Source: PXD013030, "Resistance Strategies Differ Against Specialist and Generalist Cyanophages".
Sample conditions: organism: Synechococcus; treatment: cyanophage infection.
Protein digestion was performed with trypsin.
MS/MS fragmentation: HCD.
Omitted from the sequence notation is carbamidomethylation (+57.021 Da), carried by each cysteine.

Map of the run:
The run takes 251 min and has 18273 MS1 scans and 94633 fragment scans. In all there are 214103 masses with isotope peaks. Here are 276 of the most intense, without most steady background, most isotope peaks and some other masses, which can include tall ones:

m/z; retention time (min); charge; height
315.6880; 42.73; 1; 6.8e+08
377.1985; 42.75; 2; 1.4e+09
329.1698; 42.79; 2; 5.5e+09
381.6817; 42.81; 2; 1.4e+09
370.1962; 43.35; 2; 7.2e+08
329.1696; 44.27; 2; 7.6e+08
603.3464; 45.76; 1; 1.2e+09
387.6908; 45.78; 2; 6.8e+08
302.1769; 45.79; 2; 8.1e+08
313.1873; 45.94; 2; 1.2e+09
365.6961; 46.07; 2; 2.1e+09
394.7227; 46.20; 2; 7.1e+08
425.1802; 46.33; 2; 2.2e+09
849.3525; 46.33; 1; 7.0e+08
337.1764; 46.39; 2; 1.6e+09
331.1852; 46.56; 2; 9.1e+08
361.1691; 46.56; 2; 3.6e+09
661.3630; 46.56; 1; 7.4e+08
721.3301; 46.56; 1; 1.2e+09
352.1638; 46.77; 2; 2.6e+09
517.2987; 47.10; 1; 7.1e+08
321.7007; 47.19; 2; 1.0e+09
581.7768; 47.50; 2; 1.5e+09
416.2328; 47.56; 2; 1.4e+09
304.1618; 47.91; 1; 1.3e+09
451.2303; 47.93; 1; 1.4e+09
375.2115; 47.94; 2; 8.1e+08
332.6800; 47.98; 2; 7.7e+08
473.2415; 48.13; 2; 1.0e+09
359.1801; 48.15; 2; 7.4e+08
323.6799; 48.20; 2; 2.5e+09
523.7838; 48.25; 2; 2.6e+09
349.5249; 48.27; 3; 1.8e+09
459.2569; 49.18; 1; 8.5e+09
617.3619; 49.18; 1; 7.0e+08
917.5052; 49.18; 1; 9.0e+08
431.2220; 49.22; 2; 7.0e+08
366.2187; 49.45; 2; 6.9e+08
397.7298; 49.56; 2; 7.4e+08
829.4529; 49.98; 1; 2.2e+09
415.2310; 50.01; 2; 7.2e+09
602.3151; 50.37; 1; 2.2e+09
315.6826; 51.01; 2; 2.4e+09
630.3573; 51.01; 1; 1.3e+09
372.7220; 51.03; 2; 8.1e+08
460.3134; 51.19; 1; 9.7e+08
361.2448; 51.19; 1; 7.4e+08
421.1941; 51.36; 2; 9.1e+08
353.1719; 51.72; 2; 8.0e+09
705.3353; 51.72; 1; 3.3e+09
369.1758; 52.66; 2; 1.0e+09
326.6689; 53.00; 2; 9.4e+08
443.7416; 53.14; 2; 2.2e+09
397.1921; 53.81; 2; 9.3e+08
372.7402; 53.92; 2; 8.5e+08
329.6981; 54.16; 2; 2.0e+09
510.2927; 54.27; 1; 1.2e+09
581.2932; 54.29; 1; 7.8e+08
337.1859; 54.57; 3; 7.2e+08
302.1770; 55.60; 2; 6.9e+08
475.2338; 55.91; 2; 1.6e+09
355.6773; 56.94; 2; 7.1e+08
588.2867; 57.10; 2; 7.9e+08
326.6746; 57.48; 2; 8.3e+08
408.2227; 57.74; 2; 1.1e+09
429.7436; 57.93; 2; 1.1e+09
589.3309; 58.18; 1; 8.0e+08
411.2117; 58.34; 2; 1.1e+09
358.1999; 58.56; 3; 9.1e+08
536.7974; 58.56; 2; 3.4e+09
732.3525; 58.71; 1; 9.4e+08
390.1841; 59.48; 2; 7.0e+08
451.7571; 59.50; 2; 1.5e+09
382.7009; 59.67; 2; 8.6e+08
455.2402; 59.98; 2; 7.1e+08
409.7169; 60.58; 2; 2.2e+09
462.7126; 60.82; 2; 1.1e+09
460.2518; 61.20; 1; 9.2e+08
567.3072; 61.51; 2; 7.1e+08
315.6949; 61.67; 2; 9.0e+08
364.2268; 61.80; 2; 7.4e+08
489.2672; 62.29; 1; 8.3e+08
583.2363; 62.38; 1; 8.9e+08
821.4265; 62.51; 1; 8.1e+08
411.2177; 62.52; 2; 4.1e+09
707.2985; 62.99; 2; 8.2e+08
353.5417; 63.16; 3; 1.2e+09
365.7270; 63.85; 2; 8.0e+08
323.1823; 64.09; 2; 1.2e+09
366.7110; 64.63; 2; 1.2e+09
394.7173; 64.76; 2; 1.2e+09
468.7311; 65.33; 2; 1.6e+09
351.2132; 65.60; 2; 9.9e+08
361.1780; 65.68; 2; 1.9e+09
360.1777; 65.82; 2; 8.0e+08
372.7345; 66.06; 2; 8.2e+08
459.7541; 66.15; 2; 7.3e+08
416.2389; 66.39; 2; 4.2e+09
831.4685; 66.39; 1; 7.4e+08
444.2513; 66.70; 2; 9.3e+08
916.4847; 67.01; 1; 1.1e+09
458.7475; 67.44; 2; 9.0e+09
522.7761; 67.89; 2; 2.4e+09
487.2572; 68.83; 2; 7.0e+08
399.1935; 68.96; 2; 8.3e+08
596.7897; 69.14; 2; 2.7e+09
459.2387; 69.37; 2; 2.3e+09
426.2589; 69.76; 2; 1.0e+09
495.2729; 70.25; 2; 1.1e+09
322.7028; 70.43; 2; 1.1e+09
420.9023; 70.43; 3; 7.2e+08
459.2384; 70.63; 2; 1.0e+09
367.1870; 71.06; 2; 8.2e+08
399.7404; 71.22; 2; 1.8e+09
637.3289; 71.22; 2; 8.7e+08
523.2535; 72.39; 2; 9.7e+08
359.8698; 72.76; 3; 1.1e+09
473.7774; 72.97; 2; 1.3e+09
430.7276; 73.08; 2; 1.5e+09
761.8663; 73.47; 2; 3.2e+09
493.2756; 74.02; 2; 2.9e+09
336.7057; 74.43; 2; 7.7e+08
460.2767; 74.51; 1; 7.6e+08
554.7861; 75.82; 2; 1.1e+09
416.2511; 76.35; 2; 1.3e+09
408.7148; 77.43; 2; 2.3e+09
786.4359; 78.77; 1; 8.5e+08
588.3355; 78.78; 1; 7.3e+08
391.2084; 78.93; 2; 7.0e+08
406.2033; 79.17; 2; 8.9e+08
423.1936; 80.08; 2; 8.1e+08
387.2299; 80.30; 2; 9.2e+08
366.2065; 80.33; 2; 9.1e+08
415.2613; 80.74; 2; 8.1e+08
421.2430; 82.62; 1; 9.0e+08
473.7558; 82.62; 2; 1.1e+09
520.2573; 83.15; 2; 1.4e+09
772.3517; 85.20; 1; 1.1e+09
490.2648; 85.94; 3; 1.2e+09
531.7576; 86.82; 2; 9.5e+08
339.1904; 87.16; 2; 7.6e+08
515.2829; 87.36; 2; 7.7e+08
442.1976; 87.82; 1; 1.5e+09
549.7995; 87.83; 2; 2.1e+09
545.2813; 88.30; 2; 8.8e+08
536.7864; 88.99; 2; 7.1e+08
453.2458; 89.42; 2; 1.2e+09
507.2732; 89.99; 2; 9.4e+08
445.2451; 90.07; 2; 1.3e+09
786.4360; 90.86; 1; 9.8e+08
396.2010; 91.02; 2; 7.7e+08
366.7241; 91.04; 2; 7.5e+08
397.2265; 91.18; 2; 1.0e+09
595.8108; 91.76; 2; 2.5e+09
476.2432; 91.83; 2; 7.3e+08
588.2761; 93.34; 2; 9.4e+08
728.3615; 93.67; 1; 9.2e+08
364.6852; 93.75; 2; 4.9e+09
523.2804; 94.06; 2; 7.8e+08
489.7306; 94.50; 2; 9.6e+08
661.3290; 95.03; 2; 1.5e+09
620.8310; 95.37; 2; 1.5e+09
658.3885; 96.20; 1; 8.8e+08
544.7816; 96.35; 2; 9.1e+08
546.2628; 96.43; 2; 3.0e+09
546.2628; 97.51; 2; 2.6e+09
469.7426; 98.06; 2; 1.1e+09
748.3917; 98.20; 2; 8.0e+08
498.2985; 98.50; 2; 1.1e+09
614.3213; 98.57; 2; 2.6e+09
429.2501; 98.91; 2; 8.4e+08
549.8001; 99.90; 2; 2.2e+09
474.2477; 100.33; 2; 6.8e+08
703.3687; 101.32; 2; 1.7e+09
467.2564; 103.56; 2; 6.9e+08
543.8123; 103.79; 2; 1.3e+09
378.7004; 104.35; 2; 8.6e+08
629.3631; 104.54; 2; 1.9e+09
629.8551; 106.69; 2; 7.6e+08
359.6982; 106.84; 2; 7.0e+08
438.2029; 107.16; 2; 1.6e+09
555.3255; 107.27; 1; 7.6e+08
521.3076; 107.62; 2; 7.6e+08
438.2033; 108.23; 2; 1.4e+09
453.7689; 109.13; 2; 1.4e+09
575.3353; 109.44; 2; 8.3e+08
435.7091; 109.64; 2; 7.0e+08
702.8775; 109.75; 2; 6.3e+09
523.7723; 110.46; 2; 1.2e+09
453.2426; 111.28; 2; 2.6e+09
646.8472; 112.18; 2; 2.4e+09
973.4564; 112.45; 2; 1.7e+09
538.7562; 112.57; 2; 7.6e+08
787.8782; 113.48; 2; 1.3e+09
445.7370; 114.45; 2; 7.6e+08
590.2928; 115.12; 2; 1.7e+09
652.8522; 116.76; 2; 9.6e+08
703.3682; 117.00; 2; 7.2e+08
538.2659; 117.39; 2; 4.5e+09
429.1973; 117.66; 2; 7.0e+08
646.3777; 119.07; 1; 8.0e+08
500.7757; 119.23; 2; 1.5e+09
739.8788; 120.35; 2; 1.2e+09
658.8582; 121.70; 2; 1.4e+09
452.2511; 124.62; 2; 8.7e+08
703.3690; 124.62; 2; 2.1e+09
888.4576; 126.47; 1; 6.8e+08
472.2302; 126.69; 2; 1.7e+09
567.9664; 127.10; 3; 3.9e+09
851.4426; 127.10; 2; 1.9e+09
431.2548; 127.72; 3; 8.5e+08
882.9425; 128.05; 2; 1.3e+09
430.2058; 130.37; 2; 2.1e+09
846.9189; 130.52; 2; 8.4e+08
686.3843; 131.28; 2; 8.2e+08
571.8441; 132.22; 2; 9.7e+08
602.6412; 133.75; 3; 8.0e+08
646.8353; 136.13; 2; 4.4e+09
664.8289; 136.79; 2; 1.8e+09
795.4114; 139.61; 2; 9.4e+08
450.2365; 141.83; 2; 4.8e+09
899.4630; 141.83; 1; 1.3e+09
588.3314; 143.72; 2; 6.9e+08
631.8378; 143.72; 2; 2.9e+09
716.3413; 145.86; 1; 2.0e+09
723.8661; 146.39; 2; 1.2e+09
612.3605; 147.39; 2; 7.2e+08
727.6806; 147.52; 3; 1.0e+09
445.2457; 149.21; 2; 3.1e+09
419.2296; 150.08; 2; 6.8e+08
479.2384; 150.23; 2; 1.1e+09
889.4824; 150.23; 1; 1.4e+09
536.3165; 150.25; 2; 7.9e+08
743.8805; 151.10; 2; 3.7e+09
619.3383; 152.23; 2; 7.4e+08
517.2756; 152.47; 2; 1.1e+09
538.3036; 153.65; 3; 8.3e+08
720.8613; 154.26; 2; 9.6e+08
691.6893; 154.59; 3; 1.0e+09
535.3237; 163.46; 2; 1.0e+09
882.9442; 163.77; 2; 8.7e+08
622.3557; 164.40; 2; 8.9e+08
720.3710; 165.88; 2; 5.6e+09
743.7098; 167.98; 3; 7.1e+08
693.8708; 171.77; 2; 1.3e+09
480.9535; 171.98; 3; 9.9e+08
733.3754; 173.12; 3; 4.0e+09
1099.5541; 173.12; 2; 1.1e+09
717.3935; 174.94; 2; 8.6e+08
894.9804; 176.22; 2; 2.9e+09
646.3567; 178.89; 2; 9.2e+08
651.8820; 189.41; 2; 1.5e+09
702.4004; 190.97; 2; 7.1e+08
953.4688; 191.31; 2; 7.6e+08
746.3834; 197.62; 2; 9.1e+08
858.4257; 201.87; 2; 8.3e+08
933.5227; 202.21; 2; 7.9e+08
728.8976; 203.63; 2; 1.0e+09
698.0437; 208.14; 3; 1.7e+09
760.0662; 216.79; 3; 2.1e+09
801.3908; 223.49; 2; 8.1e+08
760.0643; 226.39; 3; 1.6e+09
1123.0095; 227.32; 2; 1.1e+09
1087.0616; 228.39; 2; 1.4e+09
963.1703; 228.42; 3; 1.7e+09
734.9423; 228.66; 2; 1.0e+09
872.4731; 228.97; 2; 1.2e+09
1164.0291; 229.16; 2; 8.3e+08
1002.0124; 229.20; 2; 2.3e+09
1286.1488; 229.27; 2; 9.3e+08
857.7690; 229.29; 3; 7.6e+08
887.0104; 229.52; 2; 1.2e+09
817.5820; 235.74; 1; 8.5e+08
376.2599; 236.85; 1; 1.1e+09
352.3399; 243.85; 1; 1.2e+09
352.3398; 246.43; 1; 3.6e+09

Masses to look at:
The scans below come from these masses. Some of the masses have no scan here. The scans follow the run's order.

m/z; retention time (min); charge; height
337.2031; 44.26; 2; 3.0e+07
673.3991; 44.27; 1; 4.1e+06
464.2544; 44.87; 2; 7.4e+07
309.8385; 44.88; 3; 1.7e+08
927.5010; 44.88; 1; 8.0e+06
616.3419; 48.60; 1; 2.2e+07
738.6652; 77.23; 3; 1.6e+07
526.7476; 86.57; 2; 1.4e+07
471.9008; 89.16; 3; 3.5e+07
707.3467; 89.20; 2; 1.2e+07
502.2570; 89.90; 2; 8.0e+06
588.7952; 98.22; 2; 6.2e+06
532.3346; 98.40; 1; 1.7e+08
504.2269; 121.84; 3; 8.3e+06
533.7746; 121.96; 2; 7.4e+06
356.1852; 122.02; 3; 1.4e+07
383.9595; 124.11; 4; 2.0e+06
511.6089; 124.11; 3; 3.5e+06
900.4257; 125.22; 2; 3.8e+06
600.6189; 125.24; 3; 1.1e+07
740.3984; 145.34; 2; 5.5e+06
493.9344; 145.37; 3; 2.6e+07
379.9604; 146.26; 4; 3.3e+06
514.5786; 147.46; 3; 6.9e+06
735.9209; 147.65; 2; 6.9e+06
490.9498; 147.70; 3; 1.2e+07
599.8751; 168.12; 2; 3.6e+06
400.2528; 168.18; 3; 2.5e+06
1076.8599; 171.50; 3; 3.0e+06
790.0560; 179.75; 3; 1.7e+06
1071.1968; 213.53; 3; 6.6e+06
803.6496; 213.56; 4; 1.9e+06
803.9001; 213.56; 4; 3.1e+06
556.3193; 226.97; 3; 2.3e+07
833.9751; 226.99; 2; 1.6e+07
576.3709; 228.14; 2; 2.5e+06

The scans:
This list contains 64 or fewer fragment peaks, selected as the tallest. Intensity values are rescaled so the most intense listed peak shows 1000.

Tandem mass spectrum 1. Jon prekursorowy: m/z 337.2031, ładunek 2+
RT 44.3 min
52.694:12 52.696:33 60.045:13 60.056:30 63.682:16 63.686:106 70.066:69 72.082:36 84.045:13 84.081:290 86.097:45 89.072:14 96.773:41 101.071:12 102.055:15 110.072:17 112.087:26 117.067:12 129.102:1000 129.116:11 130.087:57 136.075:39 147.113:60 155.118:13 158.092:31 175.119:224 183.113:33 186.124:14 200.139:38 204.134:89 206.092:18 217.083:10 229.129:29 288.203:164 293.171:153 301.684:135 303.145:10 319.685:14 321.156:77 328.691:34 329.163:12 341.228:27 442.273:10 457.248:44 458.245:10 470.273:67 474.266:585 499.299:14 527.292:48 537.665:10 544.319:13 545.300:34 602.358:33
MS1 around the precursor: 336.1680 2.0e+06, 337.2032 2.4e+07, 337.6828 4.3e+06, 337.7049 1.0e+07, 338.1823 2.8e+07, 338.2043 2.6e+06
Matches: {"KAAAQGK": "90%"}
Fragment matches: 84.045 [imm. Q-NH3], 84.081 [imm. K-NH3], 101.071 [imm. Q], 129.102 [y(1)-H2O], 130.087 [y(1)-NH3], 147.113 [y(1)], 183.113 [b(2)-NH3], 186.124 [y(2)-H2O], 200.139 [b(2)], 204.134 [y(2)], 328.691 [precursor-NH3^2], 442.273 [a(5)], 470.273 [b(5)], 474.266 [y(5)], 499.299 [a(6)], 527.292 [b(6)], 545.300 [y(6)]

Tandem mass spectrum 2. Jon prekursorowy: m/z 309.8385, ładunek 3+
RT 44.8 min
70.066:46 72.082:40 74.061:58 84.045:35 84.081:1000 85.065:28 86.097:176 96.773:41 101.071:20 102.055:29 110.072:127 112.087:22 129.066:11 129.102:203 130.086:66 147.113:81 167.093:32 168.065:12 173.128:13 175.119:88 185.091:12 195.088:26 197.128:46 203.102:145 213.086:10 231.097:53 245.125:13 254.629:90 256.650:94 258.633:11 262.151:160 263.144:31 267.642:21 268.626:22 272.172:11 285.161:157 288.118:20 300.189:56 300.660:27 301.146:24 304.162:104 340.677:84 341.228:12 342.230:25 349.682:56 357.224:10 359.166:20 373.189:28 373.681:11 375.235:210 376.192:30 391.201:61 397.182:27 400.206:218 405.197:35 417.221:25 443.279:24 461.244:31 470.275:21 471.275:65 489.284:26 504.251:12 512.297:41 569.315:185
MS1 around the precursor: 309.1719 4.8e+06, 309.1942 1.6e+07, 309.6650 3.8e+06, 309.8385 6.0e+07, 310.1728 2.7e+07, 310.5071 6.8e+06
Matches: {"KTEGHLSR": "99%"}
Fragment matches: 74.061 [imm. T], 84.045 [imm. E-H2O], 84.081 [imm. K-NH3], 86.097 [imm. L/I], 102.055 [imm. E], 110.072 [imm. H], 112.087 [imm. R-NH3], 175.119 [y(1)], 245.125 [y(2)-NH3], 256.650 [y(4)^2], 262.151 [y(2)], 268.626 [b(5)-NH3^2], 285.161 [y(5)^2], 288.118 [TEG internal], 304.162 [precursor-NH3^3], 340.677 [y(6)-H2O^2], 349.682 [y(6)^2], 357.224 [y(3)-H2O], 375.235 [y(3)], 391.201 [y(7)-H2O^2], 400.206 [y(7)^2], 512.297 [y(4)], 569.315 [y(5)]

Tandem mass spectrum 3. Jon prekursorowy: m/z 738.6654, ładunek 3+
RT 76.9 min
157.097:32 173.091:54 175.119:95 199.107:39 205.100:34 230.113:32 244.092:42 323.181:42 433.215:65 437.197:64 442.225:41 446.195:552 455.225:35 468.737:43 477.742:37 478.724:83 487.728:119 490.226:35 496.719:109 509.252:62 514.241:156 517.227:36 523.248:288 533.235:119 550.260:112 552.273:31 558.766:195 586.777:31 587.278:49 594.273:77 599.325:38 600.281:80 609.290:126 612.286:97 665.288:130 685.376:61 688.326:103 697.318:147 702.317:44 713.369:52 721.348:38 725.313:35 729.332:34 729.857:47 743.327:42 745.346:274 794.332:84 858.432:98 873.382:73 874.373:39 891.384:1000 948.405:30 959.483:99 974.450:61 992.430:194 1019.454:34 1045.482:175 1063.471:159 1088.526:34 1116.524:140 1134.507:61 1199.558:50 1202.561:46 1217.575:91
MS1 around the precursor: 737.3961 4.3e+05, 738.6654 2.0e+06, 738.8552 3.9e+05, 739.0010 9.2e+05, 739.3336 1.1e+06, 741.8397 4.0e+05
Matches: {"KGHYLNCTAATPE[+14.0157]E[+14.0157]M[+15.9949]YER": "35%", "KGHYLNCTAATPE[+14.0157]EM[+15.9949]YE[+14.0157]R": "30%", "KGHYLNCTAATPEE[+14.0157]M[+15.9949]YE[+14.0157]R": "20%"}
Positional isomers that this scan does not fully resolve.
Fragment matches, taking the likeliest candidate: 175.119 [y(1)], 323.181 [b(3)], 437.197 [b(7)^2], 478.724 [b(8)-H2O^2], 487.728 [b(8)^2], 514.241 [b(9)-H2O^2], 523.248 [b(9)^2], 550.260 [b(10)-NH3^2], 558.766 [b(10)^2], 599.325 [b(5)], 600.281 [b(11)-H2O^2], 609.290 [b(11)^2], 685.376 [a(6)], 713.369 [b(6)], 729.332 [b(13)^2], 974.450 [b(8)], 1045.482 [b(9)], 1088.526 [a(10)], 1116.524 [b(10)], 1199.558 [b(11)-H2O], 1217.575 [b(11)]

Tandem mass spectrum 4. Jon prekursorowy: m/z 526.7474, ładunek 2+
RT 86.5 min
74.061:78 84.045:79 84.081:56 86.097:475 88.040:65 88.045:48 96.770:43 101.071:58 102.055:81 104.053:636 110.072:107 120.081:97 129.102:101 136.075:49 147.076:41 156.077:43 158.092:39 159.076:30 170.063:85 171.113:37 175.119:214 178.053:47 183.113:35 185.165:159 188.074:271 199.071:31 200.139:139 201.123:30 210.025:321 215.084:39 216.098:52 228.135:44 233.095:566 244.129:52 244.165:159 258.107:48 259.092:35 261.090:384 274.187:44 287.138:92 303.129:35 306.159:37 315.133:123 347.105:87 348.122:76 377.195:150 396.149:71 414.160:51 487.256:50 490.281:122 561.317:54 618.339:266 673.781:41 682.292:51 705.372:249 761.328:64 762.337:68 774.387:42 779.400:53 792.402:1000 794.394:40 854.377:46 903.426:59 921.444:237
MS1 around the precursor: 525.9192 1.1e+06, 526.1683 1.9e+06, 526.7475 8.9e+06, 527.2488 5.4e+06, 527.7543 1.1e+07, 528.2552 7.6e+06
Matches: {"MESSGAIAMR": "99%"}
Fragment matches: 84.045 [imm. E-H2O], 86.097 [imm. L/I], 102.055 [imm. E], 104.053 [imm. M], 158.092 [y(1)-NH3], 175.119 [y(1)], 216.098 [SGA internal], 233.095 [a(2)], 261.090 [b(2)], 303.129 [SSGA internal], 306.159 [y(2)], 348.122 [b(3)], 377.195 [y(3)], 490.281 [y(4)], 561.317 [y(5)], 618.339 [y(6)], 705.372 [y(7)], 774.387 [y(8)-H2O], 792.402 [y(8)], 903.426 [y(9)-H2O], 921.444 [y(9)]

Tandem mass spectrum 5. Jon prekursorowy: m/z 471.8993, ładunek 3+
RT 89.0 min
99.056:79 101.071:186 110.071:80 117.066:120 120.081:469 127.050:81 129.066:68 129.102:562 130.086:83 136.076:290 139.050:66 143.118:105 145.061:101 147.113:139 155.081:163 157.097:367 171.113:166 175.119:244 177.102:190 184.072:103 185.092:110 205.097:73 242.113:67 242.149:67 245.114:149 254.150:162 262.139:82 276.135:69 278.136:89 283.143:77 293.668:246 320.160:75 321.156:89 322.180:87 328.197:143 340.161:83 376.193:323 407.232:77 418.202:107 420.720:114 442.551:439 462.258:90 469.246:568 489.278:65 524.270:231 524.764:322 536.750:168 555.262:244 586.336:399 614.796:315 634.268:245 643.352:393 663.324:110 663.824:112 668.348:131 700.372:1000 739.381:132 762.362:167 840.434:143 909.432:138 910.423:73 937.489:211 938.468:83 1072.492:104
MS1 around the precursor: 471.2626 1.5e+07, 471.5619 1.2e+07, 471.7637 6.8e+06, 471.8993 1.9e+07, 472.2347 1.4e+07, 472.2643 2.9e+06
Matches: {"SPGVYFKDEQDK with an M+1 precursor": "99%"}
Fragment matches: 101.071 [imm. Q], 120.081 [imm. F], 129.102 [y(1)-H2O], 130.086 [y(1)-NH3], 136.076 [imm. Y], 147.113 [y(1)], 157.097 [a(2)], 185.092 [b(2)], 242.113 [b(3)], 245.114 [y(2)-NH3], 254.150 [PGV internal], 262.139 [y(2)], 320.160 [GVY internal], 442.551 [y(11)^3], 536.750 [y(8)^2], 614.796 [y(10)^2], 634.268 [y(5)], 663.324 [y(11)^2], 663.824 [y(11)^2 iso1], 762.362 [y(6)], 909.432 [y(7)], 1072.492 [y(8)]

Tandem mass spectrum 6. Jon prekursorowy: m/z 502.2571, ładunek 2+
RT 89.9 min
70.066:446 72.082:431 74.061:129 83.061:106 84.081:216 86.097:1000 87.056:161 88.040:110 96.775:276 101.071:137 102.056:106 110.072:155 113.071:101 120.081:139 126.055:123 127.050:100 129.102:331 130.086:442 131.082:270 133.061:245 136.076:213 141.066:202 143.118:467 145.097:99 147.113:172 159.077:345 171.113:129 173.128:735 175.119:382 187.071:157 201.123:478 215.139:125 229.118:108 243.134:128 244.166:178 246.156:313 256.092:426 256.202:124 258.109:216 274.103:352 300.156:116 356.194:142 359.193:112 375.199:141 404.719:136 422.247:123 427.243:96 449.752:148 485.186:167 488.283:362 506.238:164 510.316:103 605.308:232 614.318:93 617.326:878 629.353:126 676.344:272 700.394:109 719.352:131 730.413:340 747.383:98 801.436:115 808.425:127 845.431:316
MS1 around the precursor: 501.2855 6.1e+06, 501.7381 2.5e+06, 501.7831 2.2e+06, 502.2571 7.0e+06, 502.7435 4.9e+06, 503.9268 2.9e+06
Matches: {"ASDIEIEAR": "99%"}
Fragment matches: 86.097 [imm. L/I], 88.040 [imm. D], 102.056 [imm. E], 131.082 [a(2)], 141.066 [b(2)-H2O], 159.077 [b(2)], 175.119 [y(1)], 246.156 [y(2)], 256.092 [b(3)-H2O], 274.103 [b(3)], 375.199 [y(3)], 488.283 [y(4)], 617.326 [y(5)], 730.413 [y(6)], 845.431 [y(7)]

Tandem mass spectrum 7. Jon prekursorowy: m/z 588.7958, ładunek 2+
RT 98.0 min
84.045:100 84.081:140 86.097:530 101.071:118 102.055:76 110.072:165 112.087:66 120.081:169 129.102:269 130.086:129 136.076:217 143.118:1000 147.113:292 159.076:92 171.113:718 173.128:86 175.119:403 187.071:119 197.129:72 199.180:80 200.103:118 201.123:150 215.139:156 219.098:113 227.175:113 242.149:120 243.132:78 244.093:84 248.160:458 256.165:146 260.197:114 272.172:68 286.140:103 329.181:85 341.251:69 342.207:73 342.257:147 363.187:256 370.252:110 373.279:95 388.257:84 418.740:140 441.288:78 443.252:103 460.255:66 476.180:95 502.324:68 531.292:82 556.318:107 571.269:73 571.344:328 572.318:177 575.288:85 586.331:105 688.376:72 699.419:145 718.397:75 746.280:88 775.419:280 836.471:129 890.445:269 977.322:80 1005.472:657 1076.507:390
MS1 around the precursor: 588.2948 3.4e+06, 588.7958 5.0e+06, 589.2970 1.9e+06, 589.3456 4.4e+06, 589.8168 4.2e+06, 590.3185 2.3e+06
Matches: {"VADDGSEELLK with an M+1 precursor": "99%"}
Fragment matches: 84.045 [imm. E-H2O], 84.081 [imm. K-NH3], 86.097 [imm. L/I], 102.055 [imm. E], 129.102 [y(1)-H2O], 130.086 [y(1)-NH3], 143.118 [a(2)], 147.113 [y(1)], 159.076 [AD-CO internal], 171.113 [b(2)], 187.071 [AD internal], 199.180 [LL-CO internal], 215.139 [EL-CO internal], 227.175 [LL internal], 243.132 [EL internal], 260.197 [y(2)], 286.140 [b(3)], 373.279 [y(3)], 502.324 [y(4)], 718.397 [y(6)], 775.419 [y(7)], 890.445 [y(8)], 1005.472 [y(9)], 1076.507 [y(10)]

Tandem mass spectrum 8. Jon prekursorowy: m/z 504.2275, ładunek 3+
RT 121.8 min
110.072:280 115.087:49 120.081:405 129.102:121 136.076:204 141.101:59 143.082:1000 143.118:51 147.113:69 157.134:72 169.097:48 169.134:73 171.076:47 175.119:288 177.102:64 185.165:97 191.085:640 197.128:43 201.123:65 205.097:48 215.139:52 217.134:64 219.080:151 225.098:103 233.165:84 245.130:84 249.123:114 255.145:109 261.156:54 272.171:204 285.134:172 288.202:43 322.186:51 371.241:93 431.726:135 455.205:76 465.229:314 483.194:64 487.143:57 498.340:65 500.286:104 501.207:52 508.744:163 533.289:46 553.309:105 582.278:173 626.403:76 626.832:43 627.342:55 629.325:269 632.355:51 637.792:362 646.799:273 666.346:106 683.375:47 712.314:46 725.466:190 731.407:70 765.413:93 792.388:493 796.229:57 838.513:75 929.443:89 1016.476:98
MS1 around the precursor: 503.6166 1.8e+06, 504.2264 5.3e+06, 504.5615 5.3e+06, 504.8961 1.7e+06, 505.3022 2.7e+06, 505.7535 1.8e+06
Matches: {"SMEFSHYEEVPR": "99%"}
Fragment matches: 110.072 [imm. H], 120.081 [imm. F], 136.076 [imm. Y], 169.134 [VP-CO internal], 175.119 [y(1)], 191.085 [a(2)], 197.128 [VP internal], 219.080 [b(2)], 225.098 [SH internal], 255.145 [y(2)-NH3], 272.171 [y(2)], 371.241 [y(3)], 465.229 [y(7)^2], 500.286 [y(4)], 501.207 [EFSH internal], 508.744 [y(8)^2], 582.278 [y(9)^2], 629.325 [y(5)], 637.792 [y(10)-H2O^2], 646.799 [y(10)^2], 712.314 [y(11)^2], 792.388 [y(6)], 929.443 [y(7)], 1016.476 [y(8)]

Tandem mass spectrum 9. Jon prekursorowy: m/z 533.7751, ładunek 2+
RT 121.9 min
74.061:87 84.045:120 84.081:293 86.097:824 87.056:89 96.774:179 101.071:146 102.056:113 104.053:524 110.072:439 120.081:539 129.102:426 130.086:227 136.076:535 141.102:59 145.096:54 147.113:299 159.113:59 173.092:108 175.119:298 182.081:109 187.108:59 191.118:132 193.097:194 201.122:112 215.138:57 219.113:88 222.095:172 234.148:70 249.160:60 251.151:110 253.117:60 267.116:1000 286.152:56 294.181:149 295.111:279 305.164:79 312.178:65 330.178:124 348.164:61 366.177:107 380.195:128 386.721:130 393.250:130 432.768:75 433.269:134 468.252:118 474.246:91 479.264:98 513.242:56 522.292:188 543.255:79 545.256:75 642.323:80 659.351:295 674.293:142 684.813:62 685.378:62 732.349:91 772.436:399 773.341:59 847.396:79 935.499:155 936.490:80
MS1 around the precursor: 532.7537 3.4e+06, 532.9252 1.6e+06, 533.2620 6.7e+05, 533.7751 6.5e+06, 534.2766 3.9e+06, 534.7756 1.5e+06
Matches: {"MYLHEVFK": "99%"}
Fragment matches: 84.045 [imm. E-H2O], 84.081 [imm. K-NH3], 86.097 [imm. L/I], 102.056 [imm. E], 104.053 [imm. M], 110.072 [imm. H], 120.081 [imm. F], 129.102 [y(1)-H2O], 130.086 [y(1)-NH3], 136.076 [imm. Y], 147.113 [y(1)], 251.151 [LH internal], 267.116 [a(2)], 294.181 [y(2)], 295.111 [b(2)], 330.178 [y(5)^2], 348.164 [HEV-H2O internal], 366.177 [HEV internal], 380.195 [LHE internal], 386.721 [y(6)^2], 393.250 [y(3)], 468.252 [y(7)^2], 479.264 [LHEV internal], 513.242 [HEVF internal], 522.292 [y(4)], 543.255 [YLHE internal], 545.256 [b(4)], 642.323 [y(5)-NH3], 659.351 [y(5)], 674.293 [b(5)], 772.436 [y(6)], 935.499 [y(7)]

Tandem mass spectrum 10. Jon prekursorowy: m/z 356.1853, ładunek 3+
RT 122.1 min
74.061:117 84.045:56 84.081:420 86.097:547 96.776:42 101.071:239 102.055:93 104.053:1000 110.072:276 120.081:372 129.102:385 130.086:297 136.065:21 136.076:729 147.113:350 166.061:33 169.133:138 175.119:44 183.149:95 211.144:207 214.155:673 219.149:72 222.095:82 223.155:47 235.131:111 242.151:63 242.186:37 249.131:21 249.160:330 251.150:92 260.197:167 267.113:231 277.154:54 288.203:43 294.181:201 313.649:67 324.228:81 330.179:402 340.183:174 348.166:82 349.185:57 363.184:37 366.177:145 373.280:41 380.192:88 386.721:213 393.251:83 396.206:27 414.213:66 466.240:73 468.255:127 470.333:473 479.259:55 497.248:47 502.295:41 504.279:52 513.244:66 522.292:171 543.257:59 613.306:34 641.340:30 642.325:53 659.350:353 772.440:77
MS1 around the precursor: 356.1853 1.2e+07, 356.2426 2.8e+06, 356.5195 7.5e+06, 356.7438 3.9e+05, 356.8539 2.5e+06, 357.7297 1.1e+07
The same neutral mass as scan 9, in a different charge state and at about the same time. Recurring here: that scan's y(2), y(3), y(4), y(5), y(5)^2, y(6), y(6)^2 and y(7)^2.
Matches: {"MYLHEVFK": "99%"}
Fragment matches: 74.061 [y(1)^2], 84.045 [imm. E-H2O], 84.081 [imm. K-NH3], 86.097 [imm. L/I], 102.055 [imm. E], 104.053 [imm. M], 110.072 [imm. H], 120.081 [imm. F], 129.102 [y(1)-H2O], 130.086 [y(1)-NH3], 136.076 [imm. Y], 147.113 [y(1)], 223.155 [LH-CO internal], 251.150 [LH internal], 267.113 [a(2)], 277.154 [y(2)-NH3], 294.181 [y(2)], 330.179 [y(5)^2], 348.166 [HEV-H2O internal], 366.177 [HEV internal], 380.192 [LHE internal], 386.721 [y(6)^2], 393.251 [y(3)], 414.213 [YLH internal], 468.255 [y(7)^2], 479.259 [LHEV internal], 504.279 [y(4)-H2O], 513.244 [HEVF internal], 522.292 [y(4)], 543.257 [YLHE internal], 641.340 [y(5)-H2O], 642.325 [y(5)-NH3], 659.350 [y(5)], 772.440 [y(6)]

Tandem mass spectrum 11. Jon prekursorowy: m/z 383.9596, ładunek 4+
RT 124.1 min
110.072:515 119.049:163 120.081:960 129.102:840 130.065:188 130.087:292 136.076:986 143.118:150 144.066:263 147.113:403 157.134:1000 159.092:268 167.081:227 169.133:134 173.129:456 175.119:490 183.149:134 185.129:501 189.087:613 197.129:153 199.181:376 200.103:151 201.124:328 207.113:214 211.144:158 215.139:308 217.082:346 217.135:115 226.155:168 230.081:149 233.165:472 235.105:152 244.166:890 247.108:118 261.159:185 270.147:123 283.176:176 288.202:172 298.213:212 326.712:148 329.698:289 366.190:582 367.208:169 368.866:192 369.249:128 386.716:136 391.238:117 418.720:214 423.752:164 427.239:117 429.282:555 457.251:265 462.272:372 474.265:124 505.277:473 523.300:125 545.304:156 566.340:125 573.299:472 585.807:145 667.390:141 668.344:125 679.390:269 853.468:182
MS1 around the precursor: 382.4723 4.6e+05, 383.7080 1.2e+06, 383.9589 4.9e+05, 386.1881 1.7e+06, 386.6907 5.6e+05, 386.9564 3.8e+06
Matches: {"ALLAYM[+15.9949]WTHPGKK with an M+1 precursor": "99%"}
Fragment matches: 110.072 [imm. H], 129.102 [y(1)-H2O], 130.087 [y(1)-NH3], 136.076 [imm. Y], 147.113 [y(1)], 157.134 [a(2)], 159.092 [imm. W], 185.129 [b(2)], 283.176 [PGK internal], 298.213 [b(3)], 369.249 [b(4)], 418.720 [y(7)-NH3^2], 427.239 [y(7)^2], 429.282 [y(4)], 566.340 [y(5)], 667.390 [y(6)], 853.468 [y(7)]

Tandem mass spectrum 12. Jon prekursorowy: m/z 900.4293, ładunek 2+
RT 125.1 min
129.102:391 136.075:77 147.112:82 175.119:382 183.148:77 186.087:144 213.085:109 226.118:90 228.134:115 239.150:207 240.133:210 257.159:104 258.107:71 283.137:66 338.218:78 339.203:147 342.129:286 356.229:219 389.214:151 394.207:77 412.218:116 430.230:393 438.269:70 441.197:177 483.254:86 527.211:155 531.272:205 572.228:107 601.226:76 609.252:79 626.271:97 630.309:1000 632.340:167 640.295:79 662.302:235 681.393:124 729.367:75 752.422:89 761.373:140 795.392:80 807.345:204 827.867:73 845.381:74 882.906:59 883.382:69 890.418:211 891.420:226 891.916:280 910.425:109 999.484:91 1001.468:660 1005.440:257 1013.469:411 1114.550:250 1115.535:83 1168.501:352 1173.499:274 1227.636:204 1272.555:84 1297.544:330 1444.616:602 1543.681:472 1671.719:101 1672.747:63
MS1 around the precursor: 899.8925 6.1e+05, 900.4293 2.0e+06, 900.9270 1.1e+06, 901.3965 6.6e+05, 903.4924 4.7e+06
Matches: {"KQVFEYDEVMNNQR": "99%"}
Fragment matches: 136.075 [imm. Y], 175.119 [y(1)], 228.134 [QV internal], 239.150 [b(2)-H2O], 240.133 [b(2)-NH3], 257.159 [b(2)], 338.218 [b(3)-H2O], 339.203 [b(3)-NH3], 356.229 [b(3)], 632.340 [b(5)], 662.302 [y(5)], 761.373 [y(6)], 795.392 [b(6)], 827.867 [y(13)-NH3^2], 890.418 [y(7)], 891.420 [precursor-H2O^2], 891.916 [precursor-NH3^2], 910.425 [b(7)], 1005.440 [y(8)], 1168.501 [y(9)], 1297.544 [y(10)], 1444.616 [y(11)], 1543.681 [y(12)], 1671.719 [y(13)]

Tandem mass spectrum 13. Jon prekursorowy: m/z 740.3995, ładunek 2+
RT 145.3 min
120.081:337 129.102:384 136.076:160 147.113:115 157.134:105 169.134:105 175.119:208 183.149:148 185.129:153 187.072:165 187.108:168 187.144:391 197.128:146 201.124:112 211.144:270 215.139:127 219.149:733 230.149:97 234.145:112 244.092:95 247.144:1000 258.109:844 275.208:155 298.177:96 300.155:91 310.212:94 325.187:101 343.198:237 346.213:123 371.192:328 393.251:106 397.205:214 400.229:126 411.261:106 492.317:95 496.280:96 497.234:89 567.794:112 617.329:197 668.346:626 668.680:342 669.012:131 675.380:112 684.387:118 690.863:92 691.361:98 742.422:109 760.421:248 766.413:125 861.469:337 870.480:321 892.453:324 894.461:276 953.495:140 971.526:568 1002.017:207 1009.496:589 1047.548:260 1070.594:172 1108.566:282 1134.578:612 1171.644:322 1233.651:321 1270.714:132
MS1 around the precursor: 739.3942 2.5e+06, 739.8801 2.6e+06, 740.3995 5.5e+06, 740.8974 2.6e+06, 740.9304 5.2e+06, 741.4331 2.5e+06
Matches: {"VFVSWTGEALDKK": "99%"}
Fragment matches: 120.081 [imm. F], 129.102 [y(1)-H2O], 147.113 [y(1)], 219.149 [a(2)], 247.144 [b(2)], 258.109 [GEA internal], 275.208 [y(2)], 300.155 [ALD internal], 343.198 [y(6)-H2O^2], 346.213 [b(3)], 371.192 [GEAL internal], 567.794 [y(10)^2], 617.329 [y(11)^2], 690.863 [y(12)^2], 691.361 [y(12)^2 iso1], 760.421 [y(7)], 861.469 [y(8)], 1047.548 [y(9)], 1134.578 [y(10)], 1233.651 [y(11)]

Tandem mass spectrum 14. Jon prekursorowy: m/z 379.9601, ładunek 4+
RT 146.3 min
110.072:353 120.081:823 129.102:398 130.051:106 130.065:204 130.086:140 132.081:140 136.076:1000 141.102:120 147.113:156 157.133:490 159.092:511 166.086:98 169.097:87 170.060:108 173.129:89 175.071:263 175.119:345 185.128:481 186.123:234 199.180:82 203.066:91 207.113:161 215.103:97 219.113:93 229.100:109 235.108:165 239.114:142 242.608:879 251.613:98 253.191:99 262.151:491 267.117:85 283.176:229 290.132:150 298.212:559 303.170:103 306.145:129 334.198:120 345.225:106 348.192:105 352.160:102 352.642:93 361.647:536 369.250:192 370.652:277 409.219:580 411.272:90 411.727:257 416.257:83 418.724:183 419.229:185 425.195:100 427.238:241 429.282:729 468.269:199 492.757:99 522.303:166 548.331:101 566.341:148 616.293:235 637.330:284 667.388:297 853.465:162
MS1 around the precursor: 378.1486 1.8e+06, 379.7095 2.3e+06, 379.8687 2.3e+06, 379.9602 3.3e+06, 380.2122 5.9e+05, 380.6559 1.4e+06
Matches: {"ALLAYMWTHPGKK with an M+1 precursor": "99%"}
Fragment matches: 110.072 [imm. H], 129.102 [y(1)-H2O], 130.086 [y(1)-NH3], 136.076 [imm. Y], 147.113 [y(1)], 157.133 [a(2)], 159.092 [imm. W], 185.128 [b(2)], 283.176 [PGK internal], 298.212 [b(3)], 334.198 [y(6)^2], 348.192 [LAY internal], 369.250 [b(4)], 411.272 [y(4)-H2O], 418.724 [y(7)-NH3^2], 419.229 [y(7)-NH3^2 iso1], 425.195 [WTH internal], 427.238 [y(7)^2], 429.282 [y(4)], 492.757 [y(8)^2], 566.341 [y(5)], 667.388 [y(6)], 853.465 [y(7)]

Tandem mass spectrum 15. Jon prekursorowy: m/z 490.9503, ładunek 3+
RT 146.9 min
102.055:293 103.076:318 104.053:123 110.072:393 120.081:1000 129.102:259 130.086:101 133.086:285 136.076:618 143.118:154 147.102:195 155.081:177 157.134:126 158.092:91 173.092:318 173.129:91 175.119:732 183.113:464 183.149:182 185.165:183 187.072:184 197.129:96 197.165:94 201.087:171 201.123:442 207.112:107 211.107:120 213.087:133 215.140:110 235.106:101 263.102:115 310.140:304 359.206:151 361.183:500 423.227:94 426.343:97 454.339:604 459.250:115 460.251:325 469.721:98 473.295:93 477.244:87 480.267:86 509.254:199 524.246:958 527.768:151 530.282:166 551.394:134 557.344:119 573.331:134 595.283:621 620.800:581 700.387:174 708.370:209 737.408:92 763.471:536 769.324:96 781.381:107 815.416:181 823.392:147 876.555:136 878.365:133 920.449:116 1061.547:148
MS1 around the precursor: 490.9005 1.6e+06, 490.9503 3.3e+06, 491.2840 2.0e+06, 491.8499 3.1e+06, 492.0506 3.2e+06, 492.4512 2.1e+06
Matches: {"KLVIPPDLAYGER": "99%"}
Fragment matches: 102.055 [imm. E], 136.076 [imm. Y], 158.092 [y(1)-NH3], 175.119 [y(1)], 310.140 [PPD internal], 361.183 [y(3)], 423.227 [IPPD internal], 426.343 [a(4)], 454.339 [b(4)], 509.254 [y(9)^2], 524.246 [y(4)], 551.394 [b(5)], 595.283 [y(5)], 708.370 [y(6)], 763.471 [b(7)], 823.392 [y(7)], 876.555 [b(8)], 920.449 [y(8)]

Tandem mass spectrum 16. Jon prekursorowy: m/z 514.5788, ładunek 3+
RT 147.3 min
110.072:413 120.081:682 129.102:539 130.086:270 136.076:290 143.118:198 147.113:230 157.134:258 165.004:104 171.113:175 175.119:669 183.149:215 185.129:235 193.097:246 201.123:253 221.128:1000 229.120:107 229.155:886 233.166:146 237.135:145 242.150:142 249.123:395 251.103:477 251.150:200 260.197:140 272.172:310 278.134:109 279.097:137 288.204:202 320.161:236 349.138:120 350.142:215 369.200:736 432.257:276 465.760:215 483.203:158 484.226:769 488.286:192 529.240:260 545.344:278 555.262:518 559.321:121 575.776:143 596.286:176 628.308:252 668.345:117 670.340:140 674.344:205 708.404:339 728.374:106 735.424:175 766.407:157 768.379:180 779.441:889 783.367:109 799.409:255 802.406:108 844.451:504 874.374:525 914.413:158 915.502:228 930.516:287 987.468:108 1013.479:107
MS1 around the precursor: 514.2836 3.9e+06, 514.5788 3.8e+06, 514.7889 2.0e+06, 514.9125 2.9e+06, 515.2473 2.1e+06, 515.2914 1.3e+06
Matches: {"DYIHVMDLADGHR": "99%"}
Fragment matches: 110.072 [imm. H], 136.076 [imm. Y], 175.119 [y(1)], 251.103 [a(2)], 278.134 [y(5)^2], 279.097 [b(2)], 369.200 [y(3)], 483.203 [HVMD internal], 484.226 [y(4)], 529.240 [b(4)], 555.262 [y(5)], 575.776 [y(10)^2], 628.308 [b(5)], 668.345 [y(6)], 783.367 [y(7)], 874.374 [b(7)], 914.413 [y(8)], 987.468 [b(8)], 1013.479 [y(9)]

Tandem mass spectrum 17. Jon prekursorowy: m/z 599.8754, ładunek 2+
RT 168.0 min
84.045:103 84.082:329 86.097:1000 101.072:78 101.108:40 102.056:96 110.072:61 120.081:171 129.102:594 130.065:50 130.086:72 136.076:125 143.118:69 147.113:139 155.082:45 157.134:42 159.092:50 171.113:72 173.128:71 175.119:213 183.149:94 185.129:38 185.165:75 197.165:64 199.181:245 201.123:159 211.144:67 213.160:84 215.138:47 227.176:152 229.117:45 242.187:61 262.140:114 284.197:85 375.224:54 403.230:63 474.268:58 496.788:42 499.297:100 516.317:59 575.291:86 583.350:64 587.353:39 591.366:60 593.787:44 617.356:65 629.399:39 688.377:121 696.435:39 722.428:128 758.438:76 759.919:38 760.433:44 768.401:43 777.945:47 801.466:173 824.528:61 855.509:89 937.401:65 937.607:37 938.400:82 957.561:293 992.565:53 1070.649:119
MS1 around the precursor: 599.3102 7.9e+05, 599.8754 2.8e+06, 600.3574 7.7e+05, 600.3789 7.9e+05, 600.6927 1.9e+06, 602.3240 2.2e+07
Matches: {"KIGVLEALIDK": "99%"}
Fragment matches: 84.045 [imm. E-H2O], 84.082 [imm. K-NH3], 86.097 [imm. L/I], 101.108 [a(1)], 102.056 [imm. E], 129.102 [y(1)-H2O], 130.086 [y(1)-NH3], 147.113 [y(1)], 242.187 [b(2)], 262.140 [y(2)], 375.224 [y(3)], 591.366 [precursor-NH3^2], 801.466 [y(7)], 824.528 [b(8)], 937.607 [b(9)], 957.561 [y(9)], 1070.649 [y(10)]

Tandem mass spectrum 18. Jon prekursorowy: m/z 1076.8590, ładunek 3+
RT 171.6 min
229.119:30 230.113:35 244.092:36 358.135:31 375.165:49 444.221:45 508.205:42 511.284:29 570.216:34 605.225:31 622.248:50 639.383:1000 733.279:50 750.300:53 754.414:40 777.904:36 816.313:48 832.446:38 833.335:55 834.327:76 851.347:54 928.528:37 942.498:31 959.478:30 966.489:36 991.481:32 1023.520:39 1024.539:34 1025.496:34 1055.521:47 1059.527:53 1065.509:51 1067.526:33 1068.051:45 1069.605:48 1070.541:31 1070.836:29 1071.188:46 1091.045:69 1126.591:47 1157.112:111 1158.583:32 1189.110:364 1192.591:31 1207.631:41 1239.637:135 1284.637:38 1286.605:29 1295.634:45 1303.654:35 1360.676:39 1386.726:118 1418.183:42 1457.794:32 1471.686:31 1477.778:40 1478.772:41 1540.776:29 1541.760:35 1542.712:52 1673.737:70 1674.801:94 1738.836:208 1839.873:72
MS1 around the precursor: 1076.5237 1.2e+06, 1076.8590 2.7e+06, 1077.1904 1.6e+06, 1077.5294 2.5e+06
Matches: {"YTQDNQTPVAEM[+15.9949]AVQ[+0.9840]IEGLRPDDPPGQLK with an M+1 precursor": "90%"}
Fragment matches: 229.119 [VQ[+0.9840] internal], 230.113 [TQ internal], 244.092 [QD internal], 358.135 [QDN internal], 375.165 [b(3)-H2O], 508.205 [b(4)], 605.225 [b(5)-NH3], 622.248 [b(5)], 639.383 [y(6)], 733.279 [b(6)-NH3], 750.300 [b(6)], 754.414 [y(7)], 832.446 [y(15)^2], 833.335 [b(7)-H2O], 834.327 [b(7)-NH3], 851.347 [b(7)], 966.489 [y(9)], 1055.521 [y(19)^2], 1070.836 [precursor-NH3^3], 1091.045 [y(20)^2], 1157.112 [y(22)-CH4SO^2], 1189.110 [y(22)^2], 1207.631 [y(23)-CH4SO^2], 1239.637 [y(23)^2], 1303.654 [y(24)^2], 1360.676 [y(25)^2], 1418.183 [y(26)^2]

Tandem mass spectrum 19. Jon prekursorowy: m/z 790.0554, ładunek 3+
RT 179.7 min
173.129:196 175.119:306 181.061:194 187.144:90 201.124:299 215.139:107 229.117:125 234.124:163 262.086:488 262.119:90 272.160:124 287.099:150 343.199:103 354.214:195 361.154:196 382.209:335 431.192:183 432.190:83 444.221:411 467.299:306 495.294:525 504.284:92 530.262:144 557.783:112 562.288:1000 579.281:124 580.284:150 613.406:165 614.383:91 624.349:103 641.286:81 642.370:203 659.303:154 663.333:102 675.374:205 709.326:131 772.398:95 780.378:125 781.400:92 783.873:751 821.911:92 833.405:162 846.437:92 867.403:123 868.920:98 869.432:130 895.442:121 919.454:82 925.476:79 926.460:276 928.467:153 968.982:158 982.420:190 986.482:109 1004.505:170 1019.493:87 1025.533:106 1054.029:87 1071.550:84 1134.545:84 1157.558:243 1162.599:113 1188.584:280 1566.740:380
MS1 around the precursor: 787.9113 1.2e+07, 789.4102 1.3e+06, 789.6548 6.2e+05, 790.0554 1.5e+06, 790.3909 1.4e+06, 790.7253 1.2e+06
Matches: {"NMNASLAVPCFHVGYTITTDR with an M+1 precursor": "85%"}
Fragment matches: 175.119 [y(1)], 272.160 [ASL internal], 343.199 [ASLA internal], 641.286 [PCFHV internal], 783.873 [y(13)^2], 833.405 [y(14)^2], 868.920 [y(15)^2], 869.432 [y(7)], 925.476 [y(16)^2], 926.460 [y(8)], 968.982 [y(17)^2], 1004.505 [y(18)^2], 1025.533 [y(9)], 1162.599 [y(10)], 1566.740 [y(13)]

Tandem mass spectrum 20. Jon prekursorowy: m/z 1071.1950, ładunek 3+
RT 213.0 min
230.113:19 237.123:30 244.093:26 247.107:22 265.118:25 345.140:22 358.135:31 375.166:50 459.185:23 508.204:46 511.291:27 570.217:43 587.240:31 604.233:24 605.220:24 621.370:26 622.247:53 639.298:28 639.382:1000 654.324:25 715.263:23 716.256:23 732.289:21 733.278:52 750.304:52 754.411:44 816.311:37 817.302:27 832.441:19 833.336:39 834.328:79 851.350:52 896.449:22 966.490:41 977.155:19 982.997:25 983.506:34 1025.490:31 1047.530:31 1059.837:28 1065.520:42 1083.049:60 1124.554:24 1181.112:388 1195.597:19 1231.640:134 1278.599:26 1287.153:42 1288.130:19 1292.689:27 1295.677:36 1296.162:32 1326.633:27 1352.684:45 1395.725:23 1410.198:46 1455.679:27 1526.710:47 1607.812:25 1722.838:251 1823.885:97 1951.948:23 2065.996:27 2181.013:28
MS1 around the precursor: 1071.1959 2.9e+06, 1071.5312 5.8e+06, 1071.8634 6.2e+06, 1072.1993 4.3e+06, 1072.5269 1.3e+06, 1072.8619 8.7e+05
Matches: {"YTQDNQTPVAEMAVQ[+0.9840]IEGLRPDDPPGQLK": "95%"}
Fragment matches: 230.113 [TQ internal], 237.123 [a(2)], 244.093 [QD internal], 247.107 [b(2)-H2O], 265.118 [b(2)], 345.140 [TQD internal], 358.135 [QDN internal], 375.166 [b(3)-H2O], 459.185 [TQDN internal], 508.204 [b(4)], 604.233 [b(5)-H2O], 605.220 [b(5)-NH3], 622.247 [b(5)], 639.382 [y(6)], 732.289 [b(6)-H2O], 733.278 [b(6)-NH3], 750.304 [b(6)], 754.411 [y(7)], 832.441 [y(15)^2], 833.336 [b(7)-H2O], 834.328 [b(7)-NH3], 851.350 [b(7)], 966.490 [y(9)], 1047.530 [y(19)^2], 1065.520 [precursor-NH3^3], 1083.049 [y(20)^2], 1181.112 [y(22)^2], 1231.640 [y(23)^2], 1287.153 [y(24)-NH3^2], 1292.689 [y(12)], 1352.684 [y(25)^2], 1410.198 [y(26)^2]

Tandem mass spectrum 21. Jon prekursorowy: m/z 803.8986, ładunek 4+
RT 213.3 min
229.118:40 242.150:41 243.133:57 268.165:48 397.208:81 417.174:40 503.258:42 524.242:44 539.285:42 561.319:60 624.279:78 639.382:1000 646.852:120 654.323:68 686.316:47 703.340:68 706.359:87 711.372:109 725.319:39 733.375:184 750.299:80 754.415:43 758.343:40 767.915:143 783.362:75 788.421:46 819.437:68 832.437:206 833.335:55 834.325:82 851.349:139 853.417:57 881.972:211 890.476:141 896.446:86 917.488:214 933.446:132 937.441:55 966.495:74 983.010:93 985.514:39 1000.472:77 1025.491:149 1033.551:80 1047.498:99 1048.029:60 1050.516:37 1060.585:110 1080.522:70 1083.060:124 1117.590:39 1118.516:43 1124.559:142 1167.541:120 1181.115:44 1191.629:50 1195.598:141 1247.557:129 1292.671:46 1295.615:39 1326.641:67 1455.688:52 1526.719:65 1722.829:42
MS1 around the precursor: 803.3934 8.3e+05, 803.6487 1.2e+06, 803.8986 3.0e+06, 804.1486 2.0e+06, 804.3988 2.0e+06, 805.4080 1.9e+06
Matches: {"YTQDNQTPVAEMAVQ[+0.9840]IEGLRPDDPPGQLK with an M+1 precursor": "90%"}
Fragment matches: 229.118 [VQ[+0.9840] internal], 242.150 [QL internal], 243.133 [Q[+0.9840]I internal], 268.165 [PVA internal], 397.208 [PVAE internal], 639.382 [y(6)], 646.852 [y(12)^2], 711.372 [y(13)^2], 750.299 [b(6)], 754.415 [y(7)], 767.915 [y(14)^2], 832.437 [y(15)^2], 833.335 [b(7)-H2O], 834.325 [b(7)-NH3], 851.349 [b(7)], 881.972 [y(16)^2], 917.488 [y(17)^2], 966.495 [y(9)], 983.010 [y(18)^2], 1083.060 [y(20)^2], 1118.516 [b(10)], 1181.115 [y(22)^2], 1247.557 [b(11)]

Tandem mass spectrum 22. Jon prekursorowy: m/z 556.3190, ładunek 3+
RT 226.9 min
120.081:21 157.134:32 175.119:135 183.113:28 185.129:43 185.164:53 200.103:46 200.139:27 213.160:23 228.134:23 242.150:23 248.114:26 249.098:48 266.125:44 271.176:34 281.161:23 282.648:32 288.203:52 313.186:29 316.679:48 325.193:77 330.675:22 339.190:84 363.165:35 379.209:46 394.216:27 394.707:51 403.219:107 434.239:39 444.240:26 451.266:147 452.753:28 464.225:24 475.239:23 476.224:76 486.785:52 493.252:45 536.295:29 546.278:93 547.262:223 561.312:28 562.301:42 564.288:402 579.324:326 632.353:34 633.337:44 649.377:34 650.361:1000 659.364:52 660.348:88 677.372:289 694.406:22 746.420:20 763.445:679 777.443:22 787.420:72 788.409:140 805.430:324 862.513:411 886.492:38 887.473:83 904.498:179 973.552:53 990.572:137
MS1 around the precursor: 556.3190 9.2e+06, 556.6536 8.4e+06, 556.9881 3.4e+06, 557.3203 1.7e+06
Matches: {"QHLNALQVIAQYLR": "99%"}
Fragment matches: 157.134 [AL-CO internal], 175.119 [y(1)], 185.129 [AL internal], 185.164 [VI-CO internal], 200.103 [AQ internal], 200.139 [LN-CO internal], 213.160 [VI internal], 228.134 [LN internal], 242.150 [LQ internal], 248.114 [b(2)-H2O], 249.098 [b(2)-NH3], 266.125 [b(2)], 271.176 [y(2)-NH3], 282.648 [b(5)^2], 288.203 [y(2)], 313.186 [ALQ internal], 330.675 [b(6)-NH3^2], 339.190 [b(6)^2], 363.165 [AQY internal], 379.209 [b(3)], 394.216 [b(7)-H2O^2], 394.707 [b(7)-NH3^2], 403.219 [b(7)^2], 434.239 [y(3)-NH3], 444.240 [b(8)-NH3^2], 451.266 [y(3)], 452.753 [b(8)^2], 475.239 [b(4)-H2O], 476.224 [b(4)-NH3], 493.252 [b(4)], 536.295 [b(10)-NH3^2], 546.278 [b(5)-H2O], 547.262 [b(5)-NH3], 561.312 [y(4)-H2O], 562.301 [y(4)-NH3], 564.288 [b(5)], 579.324 [y(4)], 633.337 [y(5)-NH3], 649.377 [a(6)], 650.361 [y(5)], 659.364 [b(6)-H2O], 660.348 [b(6)-NH3], 677.372 [b(6)], 746.420 [y(6)-NH3], 763.445 [y(6)], 787.420 [b(7)-H2O], 788.409 [b(7)-NH3], 805.430 [b(7)], 862.513 [y(7)], 886.492 [b(8)-H2O], 887.473 [b(8)-NH3], 904.498 [b(8)], 973.552 [y(8)-NH3], 990.572 [y(8)]

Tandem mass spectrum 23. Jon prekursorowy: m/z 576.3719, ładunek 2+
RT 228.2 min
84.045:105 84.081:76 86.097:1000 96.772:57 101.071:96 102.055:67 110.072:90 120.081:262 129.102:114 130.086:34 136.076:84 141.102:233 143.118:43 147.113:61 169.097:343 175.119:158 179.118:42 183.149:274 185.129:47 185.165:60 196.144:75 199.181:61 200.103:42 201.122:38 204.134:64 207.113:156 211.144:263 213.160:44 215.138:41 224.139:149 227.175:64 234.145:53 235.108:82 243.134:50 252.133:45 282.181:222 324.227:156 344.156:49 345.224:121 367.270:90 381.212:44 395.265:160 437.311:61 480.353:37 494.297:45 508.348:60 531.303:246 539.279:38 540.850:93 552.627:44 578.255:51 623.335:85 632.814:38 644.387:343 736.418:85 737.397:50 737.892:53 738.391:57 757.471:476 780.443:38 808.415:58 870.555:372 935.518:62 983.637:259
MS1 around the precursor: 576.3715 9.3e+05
Matches: {"APLLLLWGIR": "99%"}
Fragment matches: 86.097 [imm. L/I], 141.102 [a(2)], 169.097 [b(2)], 175.119 [y(1)], 183.149 [PL-CO internal], 199.181 [LL-CO internal], 211.144 [PL internal], 227.175 [LL internal], 282.181 [b(3)], 324.227 [PLL internal], 345.224 [y(3)], 367.270 [a(4)], 395.265 [b(4)], 437.311 [PLLL internal], 480.353 [a(5)], 508.348 [b(5)], 531.303 [y(4)], 540.850 [y(9)^2], 644.387 [y(5)], 757.471 [y(6)], 870.555 [y(7)], 983.637 [y(8)]

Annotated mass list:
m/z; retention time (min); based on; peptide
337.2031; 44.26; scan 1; KAAAQGK
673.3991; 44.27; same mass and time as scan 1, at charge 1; KAAAQGK
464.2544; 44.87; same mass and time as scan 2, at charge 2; KTEGHLSR
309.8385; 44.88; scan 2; KTEGHLSR
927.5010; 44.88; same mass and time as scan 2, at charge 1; KTEGHLSR
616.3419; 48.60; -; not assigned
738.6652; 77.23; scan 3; KGHYLNCTAATPE[+14.0157]E[+14.0157]M[+15.9949]YER (site uncertain)
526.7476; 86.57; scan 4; MESSGAIAMR
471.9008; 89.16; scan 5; SPGVYFKDEQDK with an M+1 precursor
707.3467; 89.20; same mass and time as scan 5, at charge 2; SPGVYFKDEQDK with an M+1 precursor
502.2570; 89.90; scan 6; ASDIEIEAR
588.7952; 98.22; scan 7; VADDGSEELLK with an M+1 precursor
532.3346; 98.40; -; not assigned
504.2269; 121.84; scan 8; SMEFSHYEEVPR
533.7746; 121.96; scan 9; MYLHEVFK
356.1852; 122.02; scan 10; MYLHEVFK
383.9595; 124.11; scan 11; ALLAYM[+15.9949]WTHPGKK with an M+1 precursor
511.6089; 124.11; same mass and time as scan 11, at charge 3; ALLAYM[+15.9949]WTHPGKK with an M+1 precursor
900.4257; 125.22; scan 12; KQVFEYDEVMNNQR
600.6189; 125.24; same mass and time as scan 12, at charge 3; KQVFEYDEVMNNQR
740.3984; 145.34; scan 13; VFVSWTGEALDKK
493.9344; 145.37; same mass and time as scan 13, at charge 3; VFVSWTGEALDKK
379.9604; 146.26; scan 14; ALLAYMWTHPGKK with an M+1 precursor
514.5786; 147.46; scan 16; DYIHVMDLADGHR
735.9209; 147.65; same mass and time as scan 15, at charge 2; KLVIPPDLAYGER
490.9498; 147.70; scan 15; KLVIPPDLAYGER
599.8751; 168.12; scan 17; KIGVLEALIDK
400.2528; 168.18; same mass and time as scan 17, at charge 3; KIGVLEALIDK
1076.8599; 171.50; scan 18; YTQDNQTPVAEM[+15.9949]AVQ[+0.9840]IEGLRPDDPPGQLK with an M+1 precursor
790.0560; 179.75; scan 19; NMNASLAVPCFHVGYTITTDR with an M+1 precursor
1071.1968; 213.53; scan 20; YTQDNQTPVAEMAVQ[+0.9840]IEGLRPDDPPGQLK
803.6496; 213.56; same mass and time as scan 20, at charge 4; YTQDNQTPVAEMAVQ[+0.9840]IEGLRPDDPPGQLK
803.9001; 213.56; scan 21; YTQDNQTPVAEMAVQ[+0.9840]IEGLRPDDPPGQLK with an M+1 precursor
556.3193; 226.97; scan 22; QHLNALQVIAQYLR
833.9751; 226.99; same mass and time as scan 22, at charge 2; QHLNALQVIAQYLR
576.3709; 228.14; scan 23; APLLLLWGIR